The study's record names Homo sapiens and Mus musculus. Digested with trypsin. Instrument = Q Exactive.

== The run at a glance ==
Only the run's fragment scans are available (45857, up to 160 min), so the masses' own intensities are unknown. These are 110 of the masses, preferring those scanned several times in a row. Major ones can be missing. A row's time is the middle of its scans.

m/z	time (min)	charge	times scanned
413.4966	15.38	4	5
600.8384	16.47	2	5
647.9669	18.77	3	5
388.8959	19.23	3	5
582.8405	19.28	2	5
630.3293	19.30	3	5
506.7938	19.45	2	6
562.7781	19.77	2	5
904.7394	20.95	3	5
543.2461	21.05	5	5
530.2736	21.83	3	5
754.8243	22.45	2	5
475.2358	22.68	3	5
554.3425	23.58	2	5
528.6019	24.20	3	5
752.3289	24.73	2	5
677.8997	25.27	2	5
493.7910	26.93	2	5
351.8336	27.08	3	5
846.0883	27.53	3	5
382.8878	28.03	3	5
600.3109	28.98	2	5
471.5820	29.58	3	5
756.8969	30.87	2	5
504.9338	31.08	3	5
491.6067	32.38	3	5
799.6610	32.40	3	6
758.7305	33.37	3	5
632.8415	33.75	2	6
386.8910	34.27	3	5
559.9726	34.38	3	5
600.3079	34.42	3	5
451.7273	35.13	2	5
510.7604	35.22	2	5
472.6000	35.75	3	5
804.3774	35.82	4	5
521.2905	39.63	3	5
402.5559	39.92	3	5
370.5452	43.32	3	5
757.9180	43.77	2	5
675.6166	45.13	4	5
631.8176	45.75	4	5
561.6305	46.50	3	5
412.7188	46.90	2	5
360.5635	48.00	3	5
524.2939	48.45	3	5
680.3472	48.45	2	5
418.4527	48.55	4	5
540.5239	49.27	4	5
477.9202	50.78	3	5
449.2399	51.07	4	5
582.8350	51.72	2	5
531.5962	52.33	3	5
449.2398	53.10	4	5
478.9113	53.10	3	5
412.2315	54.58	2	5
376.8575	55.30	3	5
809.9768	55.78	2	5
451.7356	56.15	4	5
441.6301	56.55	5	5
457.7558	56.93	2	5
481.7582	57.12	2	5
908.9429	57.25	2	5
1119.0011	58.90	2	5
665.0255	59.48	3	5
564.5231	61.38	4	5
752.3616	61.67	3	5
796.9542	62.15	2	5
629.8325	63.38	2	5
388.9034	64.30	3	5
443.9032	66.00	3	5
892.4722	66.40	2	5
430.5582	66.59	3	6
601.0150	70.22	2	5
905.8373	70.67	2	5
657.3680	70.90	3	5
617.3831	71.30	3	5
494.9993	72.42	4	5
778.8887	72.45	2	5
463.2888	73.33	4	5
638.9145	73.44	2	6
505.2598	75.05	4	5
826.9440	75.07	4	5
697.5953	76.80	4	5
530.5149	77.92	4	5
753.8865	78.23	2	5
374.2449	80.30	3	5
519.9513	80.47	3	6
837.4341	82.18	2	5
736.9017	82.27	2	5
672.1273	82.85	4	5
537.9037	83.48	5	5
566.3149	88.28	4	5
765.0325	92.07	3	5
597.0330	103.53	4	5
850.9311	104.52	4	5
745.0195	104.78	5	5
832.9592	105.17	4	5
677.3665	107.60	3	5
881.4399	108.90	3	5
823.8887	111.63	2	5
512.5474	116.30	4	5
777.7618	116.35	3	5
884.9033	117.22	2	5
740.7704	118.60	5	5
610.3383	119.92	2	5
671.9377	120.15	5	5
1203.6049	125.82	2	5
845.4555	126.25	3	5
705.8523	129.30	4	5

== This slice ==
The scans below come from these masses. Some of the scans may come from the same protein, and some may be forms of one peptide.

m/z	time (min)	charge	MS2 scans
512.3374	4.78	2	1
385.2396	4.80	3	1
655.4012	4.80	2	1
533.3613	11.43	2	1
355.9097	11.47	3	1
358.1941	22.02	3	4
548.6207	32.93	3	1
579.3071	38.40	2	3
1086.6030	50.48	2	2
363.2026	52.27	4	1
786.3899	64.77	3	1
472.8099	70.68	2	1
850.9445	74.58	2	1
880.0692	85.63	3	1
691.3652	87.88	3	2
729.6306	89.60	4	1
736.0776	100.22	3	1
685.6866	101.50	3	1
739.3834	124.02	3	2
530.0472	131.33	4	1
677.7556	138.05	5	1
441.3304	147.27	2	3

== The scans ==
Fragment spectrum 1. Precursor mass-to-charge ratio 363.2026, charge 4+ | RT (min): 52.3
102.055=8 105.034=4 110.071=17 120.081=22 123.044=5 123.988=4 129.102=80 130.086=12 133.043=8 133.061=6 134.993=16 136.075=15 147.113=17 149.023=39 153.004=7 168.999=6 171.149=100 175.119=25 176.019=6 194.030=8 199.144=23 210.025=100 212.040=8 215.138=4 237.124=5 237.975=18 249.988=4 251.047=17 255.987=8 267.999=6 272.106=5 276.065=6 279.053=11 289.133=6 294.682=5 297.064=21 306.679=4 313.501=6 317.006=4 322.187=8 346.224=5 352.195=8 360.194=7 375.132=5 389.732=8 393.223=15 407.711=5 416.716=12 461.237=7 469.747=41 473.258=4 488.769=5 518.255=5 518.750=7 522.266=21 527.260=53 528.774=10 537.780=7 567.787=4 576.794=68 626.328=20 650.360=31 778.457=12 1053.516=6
Proposed peptides:
1. VVVVDC[+57.0215]KKEAFR (almost certain)
Source protein: Mitochondrial import inner membrane translocase subunit TIM50 (TIMM50, Q3ZCQ8)
Peak assignments:
102.055	imm. E
120.081	imm. F
133.043	imm. C(cam)
171.149	a2
175.119	y1
199.144	b2
276.065	internal-DC[+57.0215]
289.133	internal-C[+57.0215]K
313.501	y7^3
322.187	y2
375.132	internal-VDC[+57.0215]
389.732	y6^2
393.223	y3
461.237	y7-NH3^2
469.747	y7^2
518.255	y8-H2O^2
518.750	y8-NH3^2
522.266	y4
527.260	y8^2
567.787	y9-H2O^2
576.794	y9^2
626.328	y10^2
650.360	y5
778.457	y6
1053.516	y8

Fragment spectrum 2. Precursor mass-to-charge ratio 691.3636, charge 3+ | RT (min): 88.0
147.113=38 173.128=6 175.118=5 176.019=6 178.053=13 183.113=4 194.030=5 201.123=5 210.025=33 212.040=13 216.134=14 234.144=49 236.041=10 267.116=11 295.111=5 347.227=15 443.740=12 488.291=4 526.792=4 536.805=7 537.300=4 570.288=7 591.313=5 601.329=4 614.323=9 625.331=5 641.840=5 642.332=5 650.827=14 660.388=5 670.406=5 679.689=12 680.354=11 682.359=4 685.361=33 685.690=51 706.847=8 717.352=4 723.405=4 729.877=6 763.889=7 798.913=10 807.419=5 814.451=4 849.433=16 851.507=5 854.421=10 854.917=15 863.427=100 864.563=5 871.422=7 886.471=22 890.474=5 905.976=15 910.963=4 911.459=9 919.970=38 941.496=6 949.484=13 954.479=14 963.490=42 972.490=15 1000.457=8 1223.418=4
Proposed peptides:
1. QSRLEQEEQQRLAELSK (almost certain)
Source protein: Mitochondrial import inner membrane translocase subunit TIM50 (TIMM50, Q3ZCQ8)
Peak assignments:
147.113	y1
173.128	internal-LS-CO
183.113	internal-LS-H2O
201.123	internal-LS
216.134	y2-H2O
234.144	y2
347.227	y3
536.805	y9^2
601.329	y10^2
614.323	b5
660.388	y6
685.361	parent-H2O^3
685.690	parent-NH3^3
706.847	b11^2
729.877	y12^2
798.913	b13^2
854.421	b14-H2O^2
854.917	b14-NH3^2
863.427	b14^2
871.422	b7
910.963	b15-H2O^2
911.459	b15-NH3^2
919.970	b15^2
954.479	b16-H2O^2
963.490	b16^2
1000.457	b8

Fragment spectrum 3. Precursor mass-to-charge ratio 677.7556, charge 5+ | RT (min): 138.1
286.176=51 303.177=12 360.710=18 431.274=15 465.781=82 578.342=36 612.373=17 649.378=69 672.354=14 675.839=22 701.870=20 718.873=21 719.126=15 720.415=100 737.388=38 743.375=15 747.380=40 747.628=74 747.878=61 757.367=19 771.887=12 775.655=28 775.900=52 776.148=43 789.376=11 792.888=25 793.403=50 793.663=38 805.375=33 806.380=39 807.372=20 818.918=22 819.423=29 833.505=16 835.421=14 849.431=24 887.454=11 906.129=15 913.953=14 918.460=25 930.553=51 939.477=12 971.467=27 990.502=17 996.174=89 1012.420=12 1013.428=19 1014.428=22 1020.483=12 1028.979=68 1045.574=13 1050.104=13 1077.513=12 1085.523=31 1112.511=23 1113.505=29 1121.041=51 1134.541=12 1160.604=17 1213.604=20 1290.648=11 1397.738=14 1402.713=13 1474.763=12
Proposed peptides:
1. TIALN[+0.9840]GVEDVRTVLEHYALEDDPLAAFKQR (more likely than not)
Source protein: Mitochondrial import inner membrane translocase subunit TIM50 (TIMM50, Q3ZCQ8), if the peptide is right
Peak assignments:
286.176	b3
303.177	y2
360.710	y6^2
431.274	y3
465.781	y8^2
578.342	y4
649.378	y5
701.870	y12^2
720.415	y6
737.388	y13^2
818.918	y14^2
819.423	y14^2 13C
833.505	y7
887.454	y15^2
930.553	y8
996.174	y26^3
1045.574	y9
1160.604	y10
1402.713	y12

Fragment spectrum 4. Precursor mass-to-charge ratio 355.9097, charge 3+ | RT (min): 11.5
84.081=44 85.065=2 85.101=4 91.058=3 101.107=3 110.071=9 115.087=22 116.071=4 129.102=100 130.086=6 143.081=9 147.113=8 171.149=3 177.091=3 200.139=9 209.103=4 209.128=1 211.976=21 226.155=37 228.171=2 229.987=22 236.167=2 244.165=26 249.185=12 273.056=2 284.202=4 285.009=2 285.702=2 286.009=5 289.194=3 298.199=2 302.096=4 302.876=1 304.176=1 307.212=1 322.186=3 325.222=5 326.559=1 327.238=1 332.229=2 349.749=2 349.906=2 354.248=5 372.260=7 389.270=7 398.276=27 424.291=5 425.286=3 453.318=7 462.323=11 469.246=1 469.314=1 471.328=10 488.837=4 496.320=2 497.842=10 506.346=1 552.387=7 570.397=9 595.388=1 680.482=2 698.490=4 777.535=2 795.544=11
Proposed peptides:
1. AAKPKVVKPK (almost certain)
Source protein: Histone H1.2 (H1-2, P16403)
Peak assignments:
84.081	imm. K-NH3
101.107	imm. K
115.087	a2
129.102	y1-H2O
130.086	y1-NH3
143.081	b2
147.113	y1
226.155	y2-H2O
236.167	y4^2
244.165	y2
285.702	y5^2
289.194	b6-H2O^2
298.199	b6^2
325.222	internal-PKV
327.238	internal-KVV
332.229	y9^3
349.749	y6^2
349.906	parent-H2O^3
354.248	y3-H2O
372.260	y3
398.276	y7^2
424.291	internal-PKVV
425.286	internal-AKPK
453.318	y4-H2O
462.323	y8^2
471.328	y4
496.320	b5
497.842	y9^2
552.387	internal-PKVVK
570.397	y5
595.388	b6
698.490	y6
795.544	y7

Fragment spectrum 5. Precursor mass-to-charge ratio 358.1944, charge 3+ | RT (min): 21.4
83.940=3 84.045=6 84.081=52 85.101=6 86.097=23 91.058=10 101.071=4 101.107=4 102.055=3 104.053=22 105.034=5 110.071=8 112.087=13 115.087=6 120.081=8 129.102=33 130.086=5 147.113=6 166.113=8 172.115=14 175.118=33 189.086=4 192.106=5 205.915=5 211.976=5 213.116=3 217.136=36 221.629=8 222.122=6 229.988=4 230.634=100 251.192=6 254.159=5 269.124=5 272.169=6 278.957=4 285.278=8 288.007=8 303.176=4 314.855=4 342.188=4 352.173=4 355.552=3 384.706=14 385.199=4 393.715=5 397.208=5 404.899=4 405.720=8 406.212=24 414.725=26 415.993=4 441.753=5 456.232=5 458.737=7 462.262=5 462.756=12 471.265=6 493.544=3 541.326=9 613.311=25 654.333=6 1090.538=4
Proposed peptides:
1. MLPRDERR (almost certain)
Source protein: Reticulocalbin-1 (RCN1, Q15293)
Peak assignments:
84.045	imm. E-H2O
86.097	imm. L/I
102.055	imm. E
104.053	imm. M
112.087	imm. R-NH3
166.113	y2^2
175.118	y1
217.136	a2
221.629	y3-H2O^2
222.122	y3-NH3^2
230.634	y3^2
254.159	internal-PR
405.720	y6-H2O^2
406.212	y6-NH3^2
414.725	y6^2
462.262	y7-H2O^2
462.756	y7-NH3^2
471.265	y7^2
613.311	b5
654.333	internal-PRDER

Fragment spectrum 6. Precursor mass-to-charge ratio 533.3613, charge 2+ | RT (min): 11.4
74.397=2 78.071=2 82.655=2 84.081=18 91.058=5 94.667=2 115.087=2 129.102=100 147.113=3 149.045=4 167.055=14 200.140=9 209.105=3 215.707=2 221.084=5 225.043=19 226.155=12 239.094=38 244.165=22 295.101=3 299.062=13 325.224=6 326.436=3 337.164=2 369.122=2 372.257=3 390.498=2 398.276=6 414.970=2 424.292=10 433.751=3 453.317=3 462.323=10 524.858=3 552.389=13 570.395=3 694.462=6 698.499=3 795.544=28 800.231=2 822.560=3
The same neutral mass as scan 4, at another charge and at about the same time. The peaks in common include scan 4's y1, y2, y3, y5, y6, y7, y7^2 and y8^2.
Proposed peptides:
1. AAKPKVVKPK (almost certain)
Source protein: Histone H1.2 (H1-2, P16403)
Peak assignments:
84.081	imm. K-NH3
115.087	a2
129.102	y1-H2O
147.113	y1
226.155	y2-H2O
244.165	y2
325.224	internal-PKV
372.257	y3
398.276	y7^2
424.292	internal-PKVV
453.317	y4-H2O
462.323	y8^2
552.389	internal-PKVVK
570.395	y5
694.462	b7
698.499	y6
795.544	y7
822.560	b8

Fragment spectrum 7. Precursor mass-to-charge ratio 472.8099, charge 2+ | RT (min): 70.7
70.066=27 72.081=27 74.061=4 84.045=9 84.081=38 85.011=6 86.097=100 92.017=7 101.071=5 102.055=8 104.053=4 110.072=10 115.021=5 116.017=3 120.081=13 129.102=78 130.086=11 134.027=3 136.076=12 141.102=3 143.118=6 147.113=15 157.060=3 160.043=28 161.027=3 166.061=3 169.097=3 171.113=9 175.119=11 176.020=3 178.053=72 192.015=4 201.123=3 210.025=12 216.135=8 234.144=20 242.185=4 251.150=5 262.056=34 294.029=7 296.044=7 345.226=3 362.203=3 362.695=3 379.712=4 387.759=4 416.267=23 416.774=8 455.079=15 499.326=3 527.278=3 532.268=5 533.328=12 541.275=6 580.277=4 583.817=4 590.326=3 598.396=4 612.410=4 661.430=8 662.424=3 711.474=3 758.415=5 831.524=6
Proposed peptides:
1. LGLKSLVSK (more likely than not)
2. LGIKSLVSK (less likely)
Source protein: Histone H1.2 (H1-2, P16403) (or a close relative)
Peak assignments, taking the likeliest candidate:
72.081	imm. V
84.081	imm. K-NH3
86.097	imm. L/I
129.102	y1-H2O
130.086	y1-NH3
143.118	a2
147.113	y1
171.113	b2
216.135	y2-H2O
234.144	y2
387.759	y7^2
416.267	y8^2
499.326	b5
533.328	y5
612.410	b6
661.430	y6
711.474	b7
831.524	y8

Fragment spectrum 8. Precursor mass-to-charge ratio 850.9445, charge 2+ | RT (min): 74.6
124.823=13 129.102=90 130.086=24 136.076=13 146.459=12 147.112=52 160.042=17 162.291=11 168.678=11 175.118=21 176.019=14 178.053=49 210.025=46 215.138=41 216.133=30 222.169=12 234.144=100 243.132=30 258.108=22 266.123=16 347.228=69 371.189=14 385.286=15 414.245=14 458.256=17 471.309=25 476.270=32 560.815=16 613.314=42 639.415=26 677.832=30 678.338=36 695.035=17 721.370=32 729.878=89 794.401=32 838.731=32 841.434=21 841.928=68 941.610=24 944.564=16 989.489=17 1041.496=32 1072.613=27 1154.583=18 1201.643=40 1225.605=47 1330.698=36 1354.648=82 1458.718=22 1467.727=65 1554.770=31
Against scan 2, the neutral mass is about 371.19 Da lighter. Shared peaks include scan 2's y1, y2, y3 and y12^2. Moved by the same mass, divided by the ion's charge: scan 2's b5 to 243.132 (b2 here), b13^2 to 613.314 (b10^2 here), b14^2 to 677.832 (b11^2 here).
Proposed peptides:
1. LEQEEQQRLAELSK (almost certain)
Source protein: Mitochondrial import inner membrane translocase subunit TIM50 (TIMM50, Q3ZCQ8)
Peak assignments:
129.102	y1-H2O
130.086	y1-NH3
147.112	y1
215.138	a2
216.133	y2-H2O
234.144	y2
243.132	b2
258.108	internal-EQ
347.228	y3
371.189	b3
458.256	y4-H2O
476.270	y4
613.314	b10^2
677.832	b11^2
678.338	b11^2 13C
721.370	y12-NH3^2
729.878	y12^2
794.401	y13^2
841.928	parent-H2O^2
944.564	y8
1041.496	b8
1072.613	y9
1154.583	b9
1201.643	y10
1225.605	b10
1330.698	y11
1354.648	b11
1467.727	b12
1554.770	b13

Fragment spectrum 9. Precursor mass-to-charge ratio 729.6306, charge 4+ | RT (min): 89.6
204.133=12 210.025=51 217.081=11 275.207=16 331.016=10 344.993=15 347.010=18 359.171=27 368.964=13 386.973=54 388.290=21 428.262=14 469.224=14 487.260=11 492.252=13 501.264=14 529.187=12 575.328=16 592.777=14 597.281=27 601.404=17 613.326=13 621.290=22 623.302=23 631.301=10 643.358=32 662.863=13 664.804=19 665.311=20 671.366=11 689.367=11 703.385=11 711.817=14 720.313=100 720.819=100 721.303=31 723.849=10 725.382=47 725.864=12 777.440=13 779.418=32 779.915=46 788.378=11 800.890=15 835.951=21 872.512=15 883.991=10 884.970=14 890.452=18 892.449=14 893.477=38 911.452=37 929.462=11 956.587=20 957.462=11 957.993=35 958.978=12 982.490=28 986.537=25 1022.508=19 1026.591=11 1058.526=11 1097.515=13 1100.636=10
Proposed peptides:
1. LKKDSTQAEEDLSEQEQNQLNVLKK (highly likely)
Source protein: Nitric oxide-associated protein 1 (NOA1, Q8NC60)
Peak assignments:
275.207	y2
388.290	y3
501.264	b9^2
601.404	y5
623.302	b11^2
662.863	y11-NH3^2
671.366	y11^2
725.382	parent-NH3^4
779.418	y13^2
779.915	y13^2 13C
835.951	y14^2
884.970	y15-NH3^2
893.477	y15^2
956.587	y8
957.993	y16^2
1022.508	y17^2
Apparently also in the isolation window: ESGSDAWKQYMR, 2+, precursor 729.33. Ions: b2 217.081, y3 469.224, y4 597.281, y6 911.452, y7 982.490, y8 1097.515

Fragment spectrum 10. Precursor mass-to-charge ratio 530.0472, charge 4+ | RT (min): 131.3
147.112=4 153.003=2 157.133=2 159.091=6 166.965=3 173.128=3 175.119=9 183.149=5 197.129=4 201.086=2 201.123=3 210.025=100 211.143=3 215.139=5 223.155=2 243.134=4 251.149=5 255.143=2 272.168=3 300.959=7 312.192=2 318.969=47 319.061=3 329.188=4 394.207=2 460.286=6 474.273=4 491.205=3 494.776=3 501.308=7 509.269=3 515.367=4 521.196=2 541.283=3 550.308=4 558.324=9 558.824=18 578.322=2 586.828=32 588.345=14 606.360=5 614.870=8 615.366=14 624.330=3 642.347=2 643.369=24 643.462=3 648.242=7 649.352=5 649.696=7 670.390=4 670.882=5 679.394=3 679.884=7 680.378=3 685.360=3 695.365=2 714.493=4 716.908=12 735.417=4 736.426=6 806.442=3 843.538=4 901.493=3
Proposed peptides:
1. SNKQNLFLGSLTSRLWPR (highly likely)
Source protein: Mitochondrial import inner membrane translocase subunit TIM50 (TIMM50, Q3ZCQ8)
Peak assignments:
159.091	imm. W
175.119	y1
255.143	y2-NH3
272.168	y2
558.324	y9^2
578.322	y10-NH3^2
586.828	y10^2
643.369	y11^2
685.360	b6
716.908	y12^2

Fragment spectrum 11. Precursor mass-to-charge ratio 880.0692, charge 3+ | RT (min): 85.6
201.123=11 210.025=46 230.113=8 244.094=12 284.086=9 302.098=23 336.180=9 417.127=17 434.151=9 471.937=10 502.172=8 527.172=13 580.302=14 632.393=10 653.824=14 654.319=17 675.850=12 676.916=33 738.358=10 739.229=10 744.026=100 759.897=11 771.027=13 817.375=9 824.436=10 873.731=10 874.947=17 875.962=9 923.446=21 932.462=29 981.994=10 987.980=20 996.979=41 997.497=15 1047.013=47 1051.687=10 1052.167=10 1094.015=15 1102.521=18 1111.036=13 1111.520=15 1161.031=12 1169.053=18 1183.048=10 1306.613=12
Proposed peptides: unknown

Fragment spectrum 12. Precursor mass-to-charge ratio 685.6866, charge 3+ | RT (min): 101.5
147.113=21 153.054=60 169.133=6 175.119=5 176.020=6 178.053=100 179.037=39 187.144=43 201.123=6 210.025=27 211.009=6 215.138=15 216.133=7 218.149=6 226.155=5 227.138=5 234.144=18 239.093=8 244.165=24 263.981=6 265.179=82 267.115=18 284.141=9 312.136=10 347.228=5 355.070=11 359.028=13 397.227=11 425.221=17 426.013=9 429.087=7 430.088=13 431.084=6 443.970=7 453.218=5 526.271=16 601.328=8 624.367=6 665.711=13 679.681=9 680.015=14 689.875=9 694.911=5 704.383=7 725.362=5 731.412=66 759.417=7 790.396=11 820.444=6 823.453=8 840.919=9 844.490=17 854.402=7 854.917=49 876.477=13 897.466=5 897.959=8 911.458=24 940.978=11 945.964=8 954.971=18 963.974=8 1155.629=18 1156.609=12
Relative to scan 2, this peptide measures about 17.03 Da lighter. Recurring here: that scan's y1, y2, y3 and y10^2. Moved by the same mass, divided by the ion's charge: that scan's b7 to 854.402, b13^2 to 790.396, b14^2 to 854.917, b15^2 to 911.458, b16^2 to 954.971.
Proposed peptides:
1. [-17.0265]-QSRLEQEEQQRLAELSK (highly likely)
Source protein: Mitochondrial import inner membrane translocase subunit TIM50 (TIMM50, Q3ZCQ8)
Peak assignments:
147.113	y1
216.133	y2-H2O
234.144	y2
347.228	y3
601.328	y10^2
679.681	parent-H2O^3
680.015	parent-NH3^3
725.362	b6
790.396	b13^2
854.402	b7
854.917	b14^2
911.458	b15^2
945.964	b16-H2O^2
954.971	b16^2

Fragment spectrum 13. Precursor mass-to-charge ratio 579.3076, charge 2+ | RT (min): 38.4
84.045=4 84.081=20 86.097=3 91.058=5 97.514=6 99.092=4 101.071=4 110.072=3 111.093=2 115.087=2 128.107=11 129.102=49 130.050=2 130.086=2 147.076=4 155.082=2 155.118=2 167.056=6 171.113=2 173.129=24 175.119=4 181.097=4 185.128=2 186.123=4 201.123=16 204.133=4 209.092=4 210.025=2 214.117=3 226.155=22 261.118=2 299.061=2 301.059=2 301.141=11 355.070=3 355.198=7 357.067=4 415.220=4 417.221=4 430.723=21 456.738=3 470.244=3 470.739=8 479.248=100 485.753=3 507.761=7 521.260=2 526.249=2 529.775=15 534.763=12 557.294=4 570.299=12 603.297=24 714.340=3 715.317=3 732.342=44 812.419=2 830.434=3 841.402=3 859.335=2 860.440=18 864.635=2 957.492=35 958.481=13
Proposed peptides:
1. VTPKEWRNQ (almost certain)
Source protein: Cytochrome c oxidase subunit 7B, mitochondrial (COX7B, P24311)
Peak assignments:
84.045	imm. E-H2O
84.081	imm. K-NH3
101.071	imm. Q
130.050	y1-NH3
147.076	y1
173.129	a2
201.123	b2
226.155	internal-PK
261.118	y2
355.198	internal-PKE
417.221	y3
430.723	y6^2
470.244	y7-H2O^2
470.739	y7-NH3^2
479.248	y7^2
521.260	y8-NH3^2
529.775	y8^2
570.299	parent-H2O^2
603.297	y4
715.317	y5-NH3
732.342	y5
860.440	y6
957.492	y7

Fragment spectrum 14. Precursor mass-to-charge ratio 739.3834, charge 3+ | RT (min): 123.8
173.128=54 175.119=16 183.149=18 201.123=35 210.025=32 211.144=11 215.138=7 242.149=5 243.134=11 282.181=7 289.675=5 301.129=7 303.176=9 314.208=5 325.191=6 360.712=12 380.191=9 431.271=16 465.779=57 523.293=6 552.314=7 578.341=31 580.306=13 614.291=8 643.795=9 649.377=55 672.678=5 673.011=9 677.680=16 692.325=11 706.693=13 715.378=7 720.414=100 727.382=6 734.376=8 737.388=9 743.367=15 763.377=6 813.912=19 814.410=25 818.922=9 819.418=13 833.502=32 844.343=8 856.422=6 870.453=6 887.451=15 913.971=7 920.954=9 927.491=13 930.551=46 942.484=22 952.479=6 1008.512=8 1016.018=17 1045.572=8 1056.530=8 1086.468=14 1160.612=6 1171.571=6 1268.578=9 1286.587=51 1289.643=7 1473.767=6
Proposed peptides:
1. TVLEHYALEDDPLAAFKQR (almost certain)
Source protein: Mitochondrial import inner membrane translocase subunit TIM50 (TIMM50, Q3ZCQ8)
Peak assignments:
173.128	a2
175.119	y1
183.149	internal-PL-CO
201.123	b2
211.144	internal-PL
215.138	internal-LE-CO
243.134	internal-LE
282.181	internal-PLA
289.675	y4^2
301.129	internal-HY
303.176	y2
314.208	b3
325.191	y5^2
360.712	y6^2
380.191	internal-LEH
431.271	y3
465.779	y8^2
523.293	y9^2
552.314	a5
578.341	y4
580.306	b5
643.795	b11^2
649.377	y5
672.678	y17^3
673.011	y17^3 13C
692.325	b12^2
715.378	a6
720.414	y6
737.388	y13^2
743.367	b6
814.410	b7
818.922	y14^2
819.418	y14^2 13C
833.502	y7
887.451	y15^2
927.491	b8
930.551	y8
1008.512	y17^2
1045.572	y9
1056.530	b9
1160.612	y10
1171.571	b10
1268.578	b11-H2O
1286.587	b11
1289.643	y11
1473.767	y13

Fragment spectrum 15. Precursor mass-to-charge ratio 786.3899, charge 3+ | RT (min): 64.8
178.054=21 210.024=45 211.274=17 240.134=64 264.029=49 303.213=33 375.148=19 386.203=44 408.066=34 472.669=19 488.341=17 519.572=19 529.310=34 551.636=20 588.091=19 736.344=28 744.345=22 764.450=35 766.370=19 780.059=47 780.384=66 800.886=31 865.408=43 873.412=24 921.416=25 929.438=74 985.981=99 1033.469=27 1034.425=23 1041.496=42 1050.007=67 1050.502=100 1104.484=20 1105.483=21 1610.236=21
Proposed peptides:
1. EKQLQELQQQQEEEERQR with an M+1 precursor (highly likely)
Source protein: Nitric oxide-associated protein 1 (NOA1, Q8NC60)
Peak assignments:
240.134	b2-H2O
386.203	b3
744.345	y11^2
780.384	parent-NH3^3
800.886	y12^2
865.408	y13^2
929.438	y14^2
985.981	y15^2
1041.496	y16-NH3^2
1050.007	y16^2
1050.502	y16^2 13C

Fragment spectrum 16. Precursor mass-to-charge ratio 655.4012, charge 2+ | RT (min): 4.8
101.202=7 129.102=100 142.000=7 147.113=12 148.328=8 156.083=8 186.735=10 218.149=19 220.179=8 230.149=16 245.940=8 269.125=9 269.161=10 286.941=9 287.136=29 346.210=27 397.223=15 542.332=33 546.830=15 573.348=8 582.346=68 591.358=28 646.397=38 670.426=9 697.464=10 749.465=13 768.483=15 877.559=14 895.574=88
Proposed peptides:
1. AGGTKPKKPVGAAK (almost certain)
Source protein: Histone H1.2 (H1-2, P16403)
Peak assignments:
129.102	y1-H2O
147.113	y1
218.149	y2
230.149	internal-TK
269.125	b4-H2O
287.136	b4
346.210	y4
397.223	b5-H2O
542.332	y6
546.830	b12^2
573.348	b13-H2O^2
582.346	b13^2
646.397	parent-H2O^2
670.426	y7
895.574	y9

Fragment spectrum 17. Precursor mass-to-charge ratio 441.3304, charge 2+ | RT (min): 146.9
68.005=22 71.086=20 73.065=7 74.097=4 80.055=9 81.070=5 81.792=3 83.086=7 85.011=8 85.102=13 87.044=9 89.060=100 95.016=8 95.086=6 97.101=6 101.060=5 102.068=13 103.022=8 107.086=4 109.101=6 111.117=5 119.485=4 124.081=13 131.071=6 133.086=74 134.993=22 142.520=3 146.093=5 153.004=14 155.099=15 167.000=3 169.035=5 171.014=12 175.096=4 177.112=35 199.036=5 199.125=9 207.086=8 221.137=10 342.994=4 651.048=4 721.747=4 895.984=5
Proposed peptides: unknown

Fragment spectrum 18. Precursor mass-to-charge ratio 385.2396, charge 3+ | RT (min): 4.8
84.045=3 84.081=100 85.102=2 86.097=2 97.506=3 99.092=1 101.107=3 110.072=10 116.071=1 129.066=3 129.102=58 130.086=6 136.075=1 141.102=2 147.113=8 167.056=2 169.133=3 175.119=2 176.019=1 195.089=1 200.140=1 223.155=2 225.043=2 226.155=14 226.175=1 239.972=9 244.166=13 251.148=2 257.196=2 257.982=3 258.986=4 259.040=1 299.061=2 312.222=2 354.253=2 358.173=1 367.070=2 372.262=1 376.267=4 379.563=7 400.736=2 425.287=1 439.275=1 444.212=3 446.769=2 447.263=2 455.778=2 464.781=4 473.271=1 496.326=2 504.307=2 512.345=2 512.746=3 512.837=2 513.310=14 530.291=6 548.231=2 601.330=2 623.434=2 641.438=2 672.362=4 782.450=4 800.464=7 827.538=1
Proposed peptides:
1. KPKKAAGGATPK (almost certain)
Source protein: Histone H1.2 (H1-2, P16403)
Peak assignments:
84.081	imm. K-NH3
101.107	a1
129.102	y1-H2O
130.086	y1-NH3
147.113	y1
226.155	b2
244.166	y2
354.253	b3
379.563	parent-NH3^3
400.736	y9^2
425.287	internal-PKKA
446.769	b10-H2O^2
447.263	b10-NH3^2
455.778	b10^2
464.781	y10^2
473.271	y5
496.326	internal-PKKAA
504.307	b11^2
513.310	y11^2
530.291	y6
601.330	y7
672.362	y8
782.450	y9-H2O
800.464	y9

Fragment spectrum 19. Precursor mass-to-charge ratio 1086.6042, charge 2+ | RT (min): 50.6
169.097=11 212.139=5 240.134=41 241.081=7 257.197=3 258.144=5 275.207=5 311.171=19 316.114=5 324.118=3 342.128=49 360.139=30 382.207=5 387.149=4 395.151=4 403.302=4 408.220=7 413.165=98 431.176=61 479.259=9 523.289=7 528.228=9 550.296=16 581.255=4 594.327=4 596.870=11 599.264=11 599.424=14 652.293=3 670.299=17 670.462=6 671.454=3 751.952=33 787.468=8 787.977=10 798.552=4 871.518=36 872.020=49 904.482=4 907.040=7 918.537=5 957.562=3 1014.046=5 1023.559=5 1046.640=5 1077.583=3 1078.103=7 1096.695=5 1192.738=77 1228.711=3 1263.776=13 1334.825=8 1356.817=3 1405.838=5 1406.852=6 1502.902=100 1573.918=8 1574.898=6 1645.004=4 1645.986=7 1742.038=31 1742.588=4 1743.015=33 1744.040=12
Proposed peptides:
1. [+42.0106]-SETAPAAPAAAPPAEKAPVKKK (almost certain)
Source protein: Histone H1.2 (H1-2, P16403)
Peak assignments:
169.097	internal-AP
240.134	internal-APA
241.081	b2-H2O
257.197	y2-H2O
258.144	internal-EK
275.207	y2
311.171	internal-APAA
342.128	b3-H2O
360.139	b3
403.302	y3
408.220	internal-PAAPA
413.165	b4-H2O
431.176	b4
479.259	internal-PAAPAA
523.289	internal-PPAEK
528.228	b5
581.255	b6-H2O
594.327	internal-PPAEKA
596.870	y11^2
599.264	b6
599.424	y5
652.293	b7-H2O
670.299	b7
670.462	y6
751.952	y15^2
787.468	y16^2
787.977	y16^2 13C
798.552	y7
871.518	y18^2
872.020	y18^2 13C
907.040	y19^2
957.562	y20^2
1077.583	parent-H2O^2
1078.103	parent-NH3^2
1192.738	y11
1263.776	y12
1334.825	y13
1405.838	y14
1406.852	y14 13C
1502.902	y15
1573.918	y16
1742.038	y18

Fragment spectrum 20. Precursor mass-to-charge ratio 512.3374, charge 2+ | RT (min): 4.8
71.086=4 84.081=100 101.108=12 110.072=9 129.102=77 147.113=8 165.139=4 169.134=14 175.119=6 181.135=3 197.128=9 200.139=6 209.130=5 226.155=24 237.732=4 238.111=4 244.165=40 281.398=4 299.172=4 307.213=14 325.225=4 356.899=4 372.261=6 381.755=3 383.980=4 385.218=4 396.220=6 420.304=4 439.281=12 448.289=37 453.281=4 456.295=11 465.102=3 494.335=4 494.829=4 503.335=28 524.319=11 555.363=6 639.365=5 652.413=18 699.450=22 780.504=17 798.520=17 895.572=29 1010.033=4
Proposed peptides:
1. KPVGAAKKPK (almost certain)
Source protein: Histone H1.2 (H1-2, P16403)
Peak assignments:
84.081	imm. K-NH3
101.108	a1
129.102	y1-H2O
147.113	y1
169.134	internal-PV-CO
197.128	internal-PV
200.139	internal-AK
209.130	b2-NH3
226.155	b2
244.165	y2
299.172	internal-VGAA
307.213	b3-H2O
325.225	b3
372.261	y3
381.755	b8-H2O^2
439.281	b9^2
448.289	y9^2
453.281	b5
503.335	parent-H2O^2
524.319	b6
652.413	b7
699.450	y7
780.504	b8
798.520	y8
895.572	y9

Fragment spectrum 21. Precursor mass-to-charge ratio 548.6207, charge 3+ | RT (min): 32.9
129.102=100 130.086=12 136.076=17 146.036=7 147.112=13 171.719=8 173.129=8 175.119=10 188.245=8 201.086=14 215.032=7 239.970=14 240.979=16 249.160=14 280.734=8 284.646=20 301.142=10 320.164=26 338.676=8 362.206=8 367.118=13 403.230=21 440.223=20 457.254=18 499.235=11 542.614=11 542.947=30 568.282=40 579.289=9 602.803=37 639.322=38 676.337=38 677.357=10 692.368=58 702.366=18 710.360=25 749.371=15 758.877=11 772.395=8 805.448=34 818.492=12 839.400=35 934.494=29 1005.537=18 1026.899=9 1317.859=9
Proposed peptides:
1. RAPDQAAEIGSRGSTK (highly likely)
Source protein: Mitochondrial import inner membrane translocase subunit TIM50 (TIMM50, Q3ZCQ8)
Peak assignments:
129.102	y1-H2O
130.086	y1-NH3
147.112	y1
201.086	internal-AE
284.646	b5^2
320.164	b6^2
403.230	y8^2
440.223	b4
542.614	parent-H2O^3
542.947	parent-NH3^3
568.282	b5
639.322	b6
692.368	y7
710.360	b7
749.371	b15^2
805.448	y8
839.400	b8
934.494	y9
1005.537	y10

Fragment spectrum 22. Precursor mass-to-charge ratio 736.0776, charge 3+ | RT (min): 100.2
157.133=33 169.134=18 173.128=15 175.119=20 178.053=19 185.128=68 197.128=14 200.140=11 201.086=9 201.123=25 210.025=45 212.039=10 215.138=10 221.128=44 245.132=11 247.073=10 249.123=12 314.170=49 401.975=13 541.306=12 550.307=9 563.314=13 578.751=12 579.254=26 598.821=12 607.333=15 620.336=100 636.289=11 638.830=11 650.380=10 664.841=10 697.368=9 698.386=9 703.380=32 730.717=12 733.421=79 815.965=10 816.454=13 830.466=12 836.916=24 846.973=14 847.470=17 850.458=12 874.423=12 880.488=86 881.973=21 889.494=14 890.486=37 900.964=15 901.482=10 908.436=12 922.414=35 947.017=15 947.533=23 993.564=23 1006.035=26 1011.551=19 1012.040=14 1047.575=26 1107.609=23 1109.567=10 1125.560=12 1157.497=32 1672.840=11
Proposed peptides:
1. LAELSKSNKQNLFLGSLTSR (almost certain)
Source protein: Mitochondrial import inner membrane translocase subunit TIM50 (TIMM50, Q3ZCQ8)
Peak assignments:
157.133	a2
173.128	internal-LS-CO
175.119	y1
185.128	b2
197.128	internal-LT-H2O
201.086	internal-AE
201.123	internal-LS
215.138	internal-LT
314.170	b3
541.306	b10-H2O^2
550.307	b10^2
563.314	y5
598.821	b11-NH3^2
607.333	b11^2
620.336	y6
698.386	y19^3
733.421	y7
846.973	y15^2
847.470	y15^2 13C
880.488	y8
881.973	y16-NH3^2
890.486	y16^2
993.564	y9
1011.551	y18^2
1107.609	y10

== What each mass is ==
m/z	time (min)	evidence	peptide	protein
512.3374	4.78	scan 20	KPVGAAKKPK	H1-2
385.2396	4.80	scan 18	KPKKAAGGATPK	H1-2
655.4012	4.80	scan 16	AGGTKPKKPVGAAK	H1-2
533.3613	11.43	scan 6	AAKPKVVKPK	H1-2
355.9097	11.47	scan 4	AAKPKVVKPK	H1-2
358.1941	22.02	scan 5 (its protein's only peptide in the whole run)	MLPRDERR	RCN1 (rests on one peptide)
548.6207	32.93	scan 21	RAPDQAAEIGSRGSTK	TIMM50
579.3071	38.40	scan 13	VTPKEWRNQ	COX7B
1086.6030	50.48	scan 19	[+42.0106]-SETAPAAPAAAPPAEKAPVKKK	H1-2
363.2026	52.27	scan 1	VVVVDC[+57.0215]KKEAFR	TIMM50
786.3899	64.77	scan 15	EKQLQELQQQQEEEERQR with an M+1 precursor	NOA1
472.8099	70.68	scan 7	LGLKSLVSK (I or L uncertain)	H1-2 (or a close relative)
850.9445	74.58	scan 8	LEQEEQQRLAELSK	TIMM50
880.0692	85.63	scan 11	unknown	-
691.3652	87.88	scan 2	QSRLEQEEQQRLAELSK	TIMM50
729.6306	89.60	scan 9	LKKDSTQAEEDLSEQEQNQLNVLKK	NOA1
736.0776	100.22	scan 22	LAELSKSNKQNLFLGSLTSR	TIMM50
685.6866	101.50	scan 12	[-17.0265]-QSRLEQEEQQRLAELSK	TIMM50
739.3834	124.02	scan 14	TVLEHYALEDDPLAAFKQR	TIMM50
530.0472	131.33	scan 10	SNKQNLFLGSLTSRLWPR	TIMM50
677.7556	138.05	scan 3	TIALN[+0.9840]GVEDVRTVLEHYALEDDPLAAFKQR (uncertain)	TIMM50, if the peptide is right
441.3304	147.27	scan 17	unknown	-

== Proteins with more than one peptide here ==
- Scans 1, 2, 8, 10, 12, 14, 21 and 22: 7 peptides of Mitochondrial import inner membrane translocase subunit TIM50 (TIMM50, Q3ZCQ8). These scans cover residues 32-47, 244-255 and 296-349 of its 353 residues. Scan 3 may belong here too.
- Scans 4, 6, 7, 16, 18, 19 and 20: 6 peptides of Histone H1.2 (H1-2, P16403). These scans cover residues 2-23, 82-90, 123-148 and 197-206 of its 213 residues. 1 of the peptides could also come from a close relative.
- Scans 9 and 15: 2 peptides of Nitric oxide-associated protein 1 (NOA1, Q8NC60). These scans cover residues 88-105 and 407-431 of its 698 residues.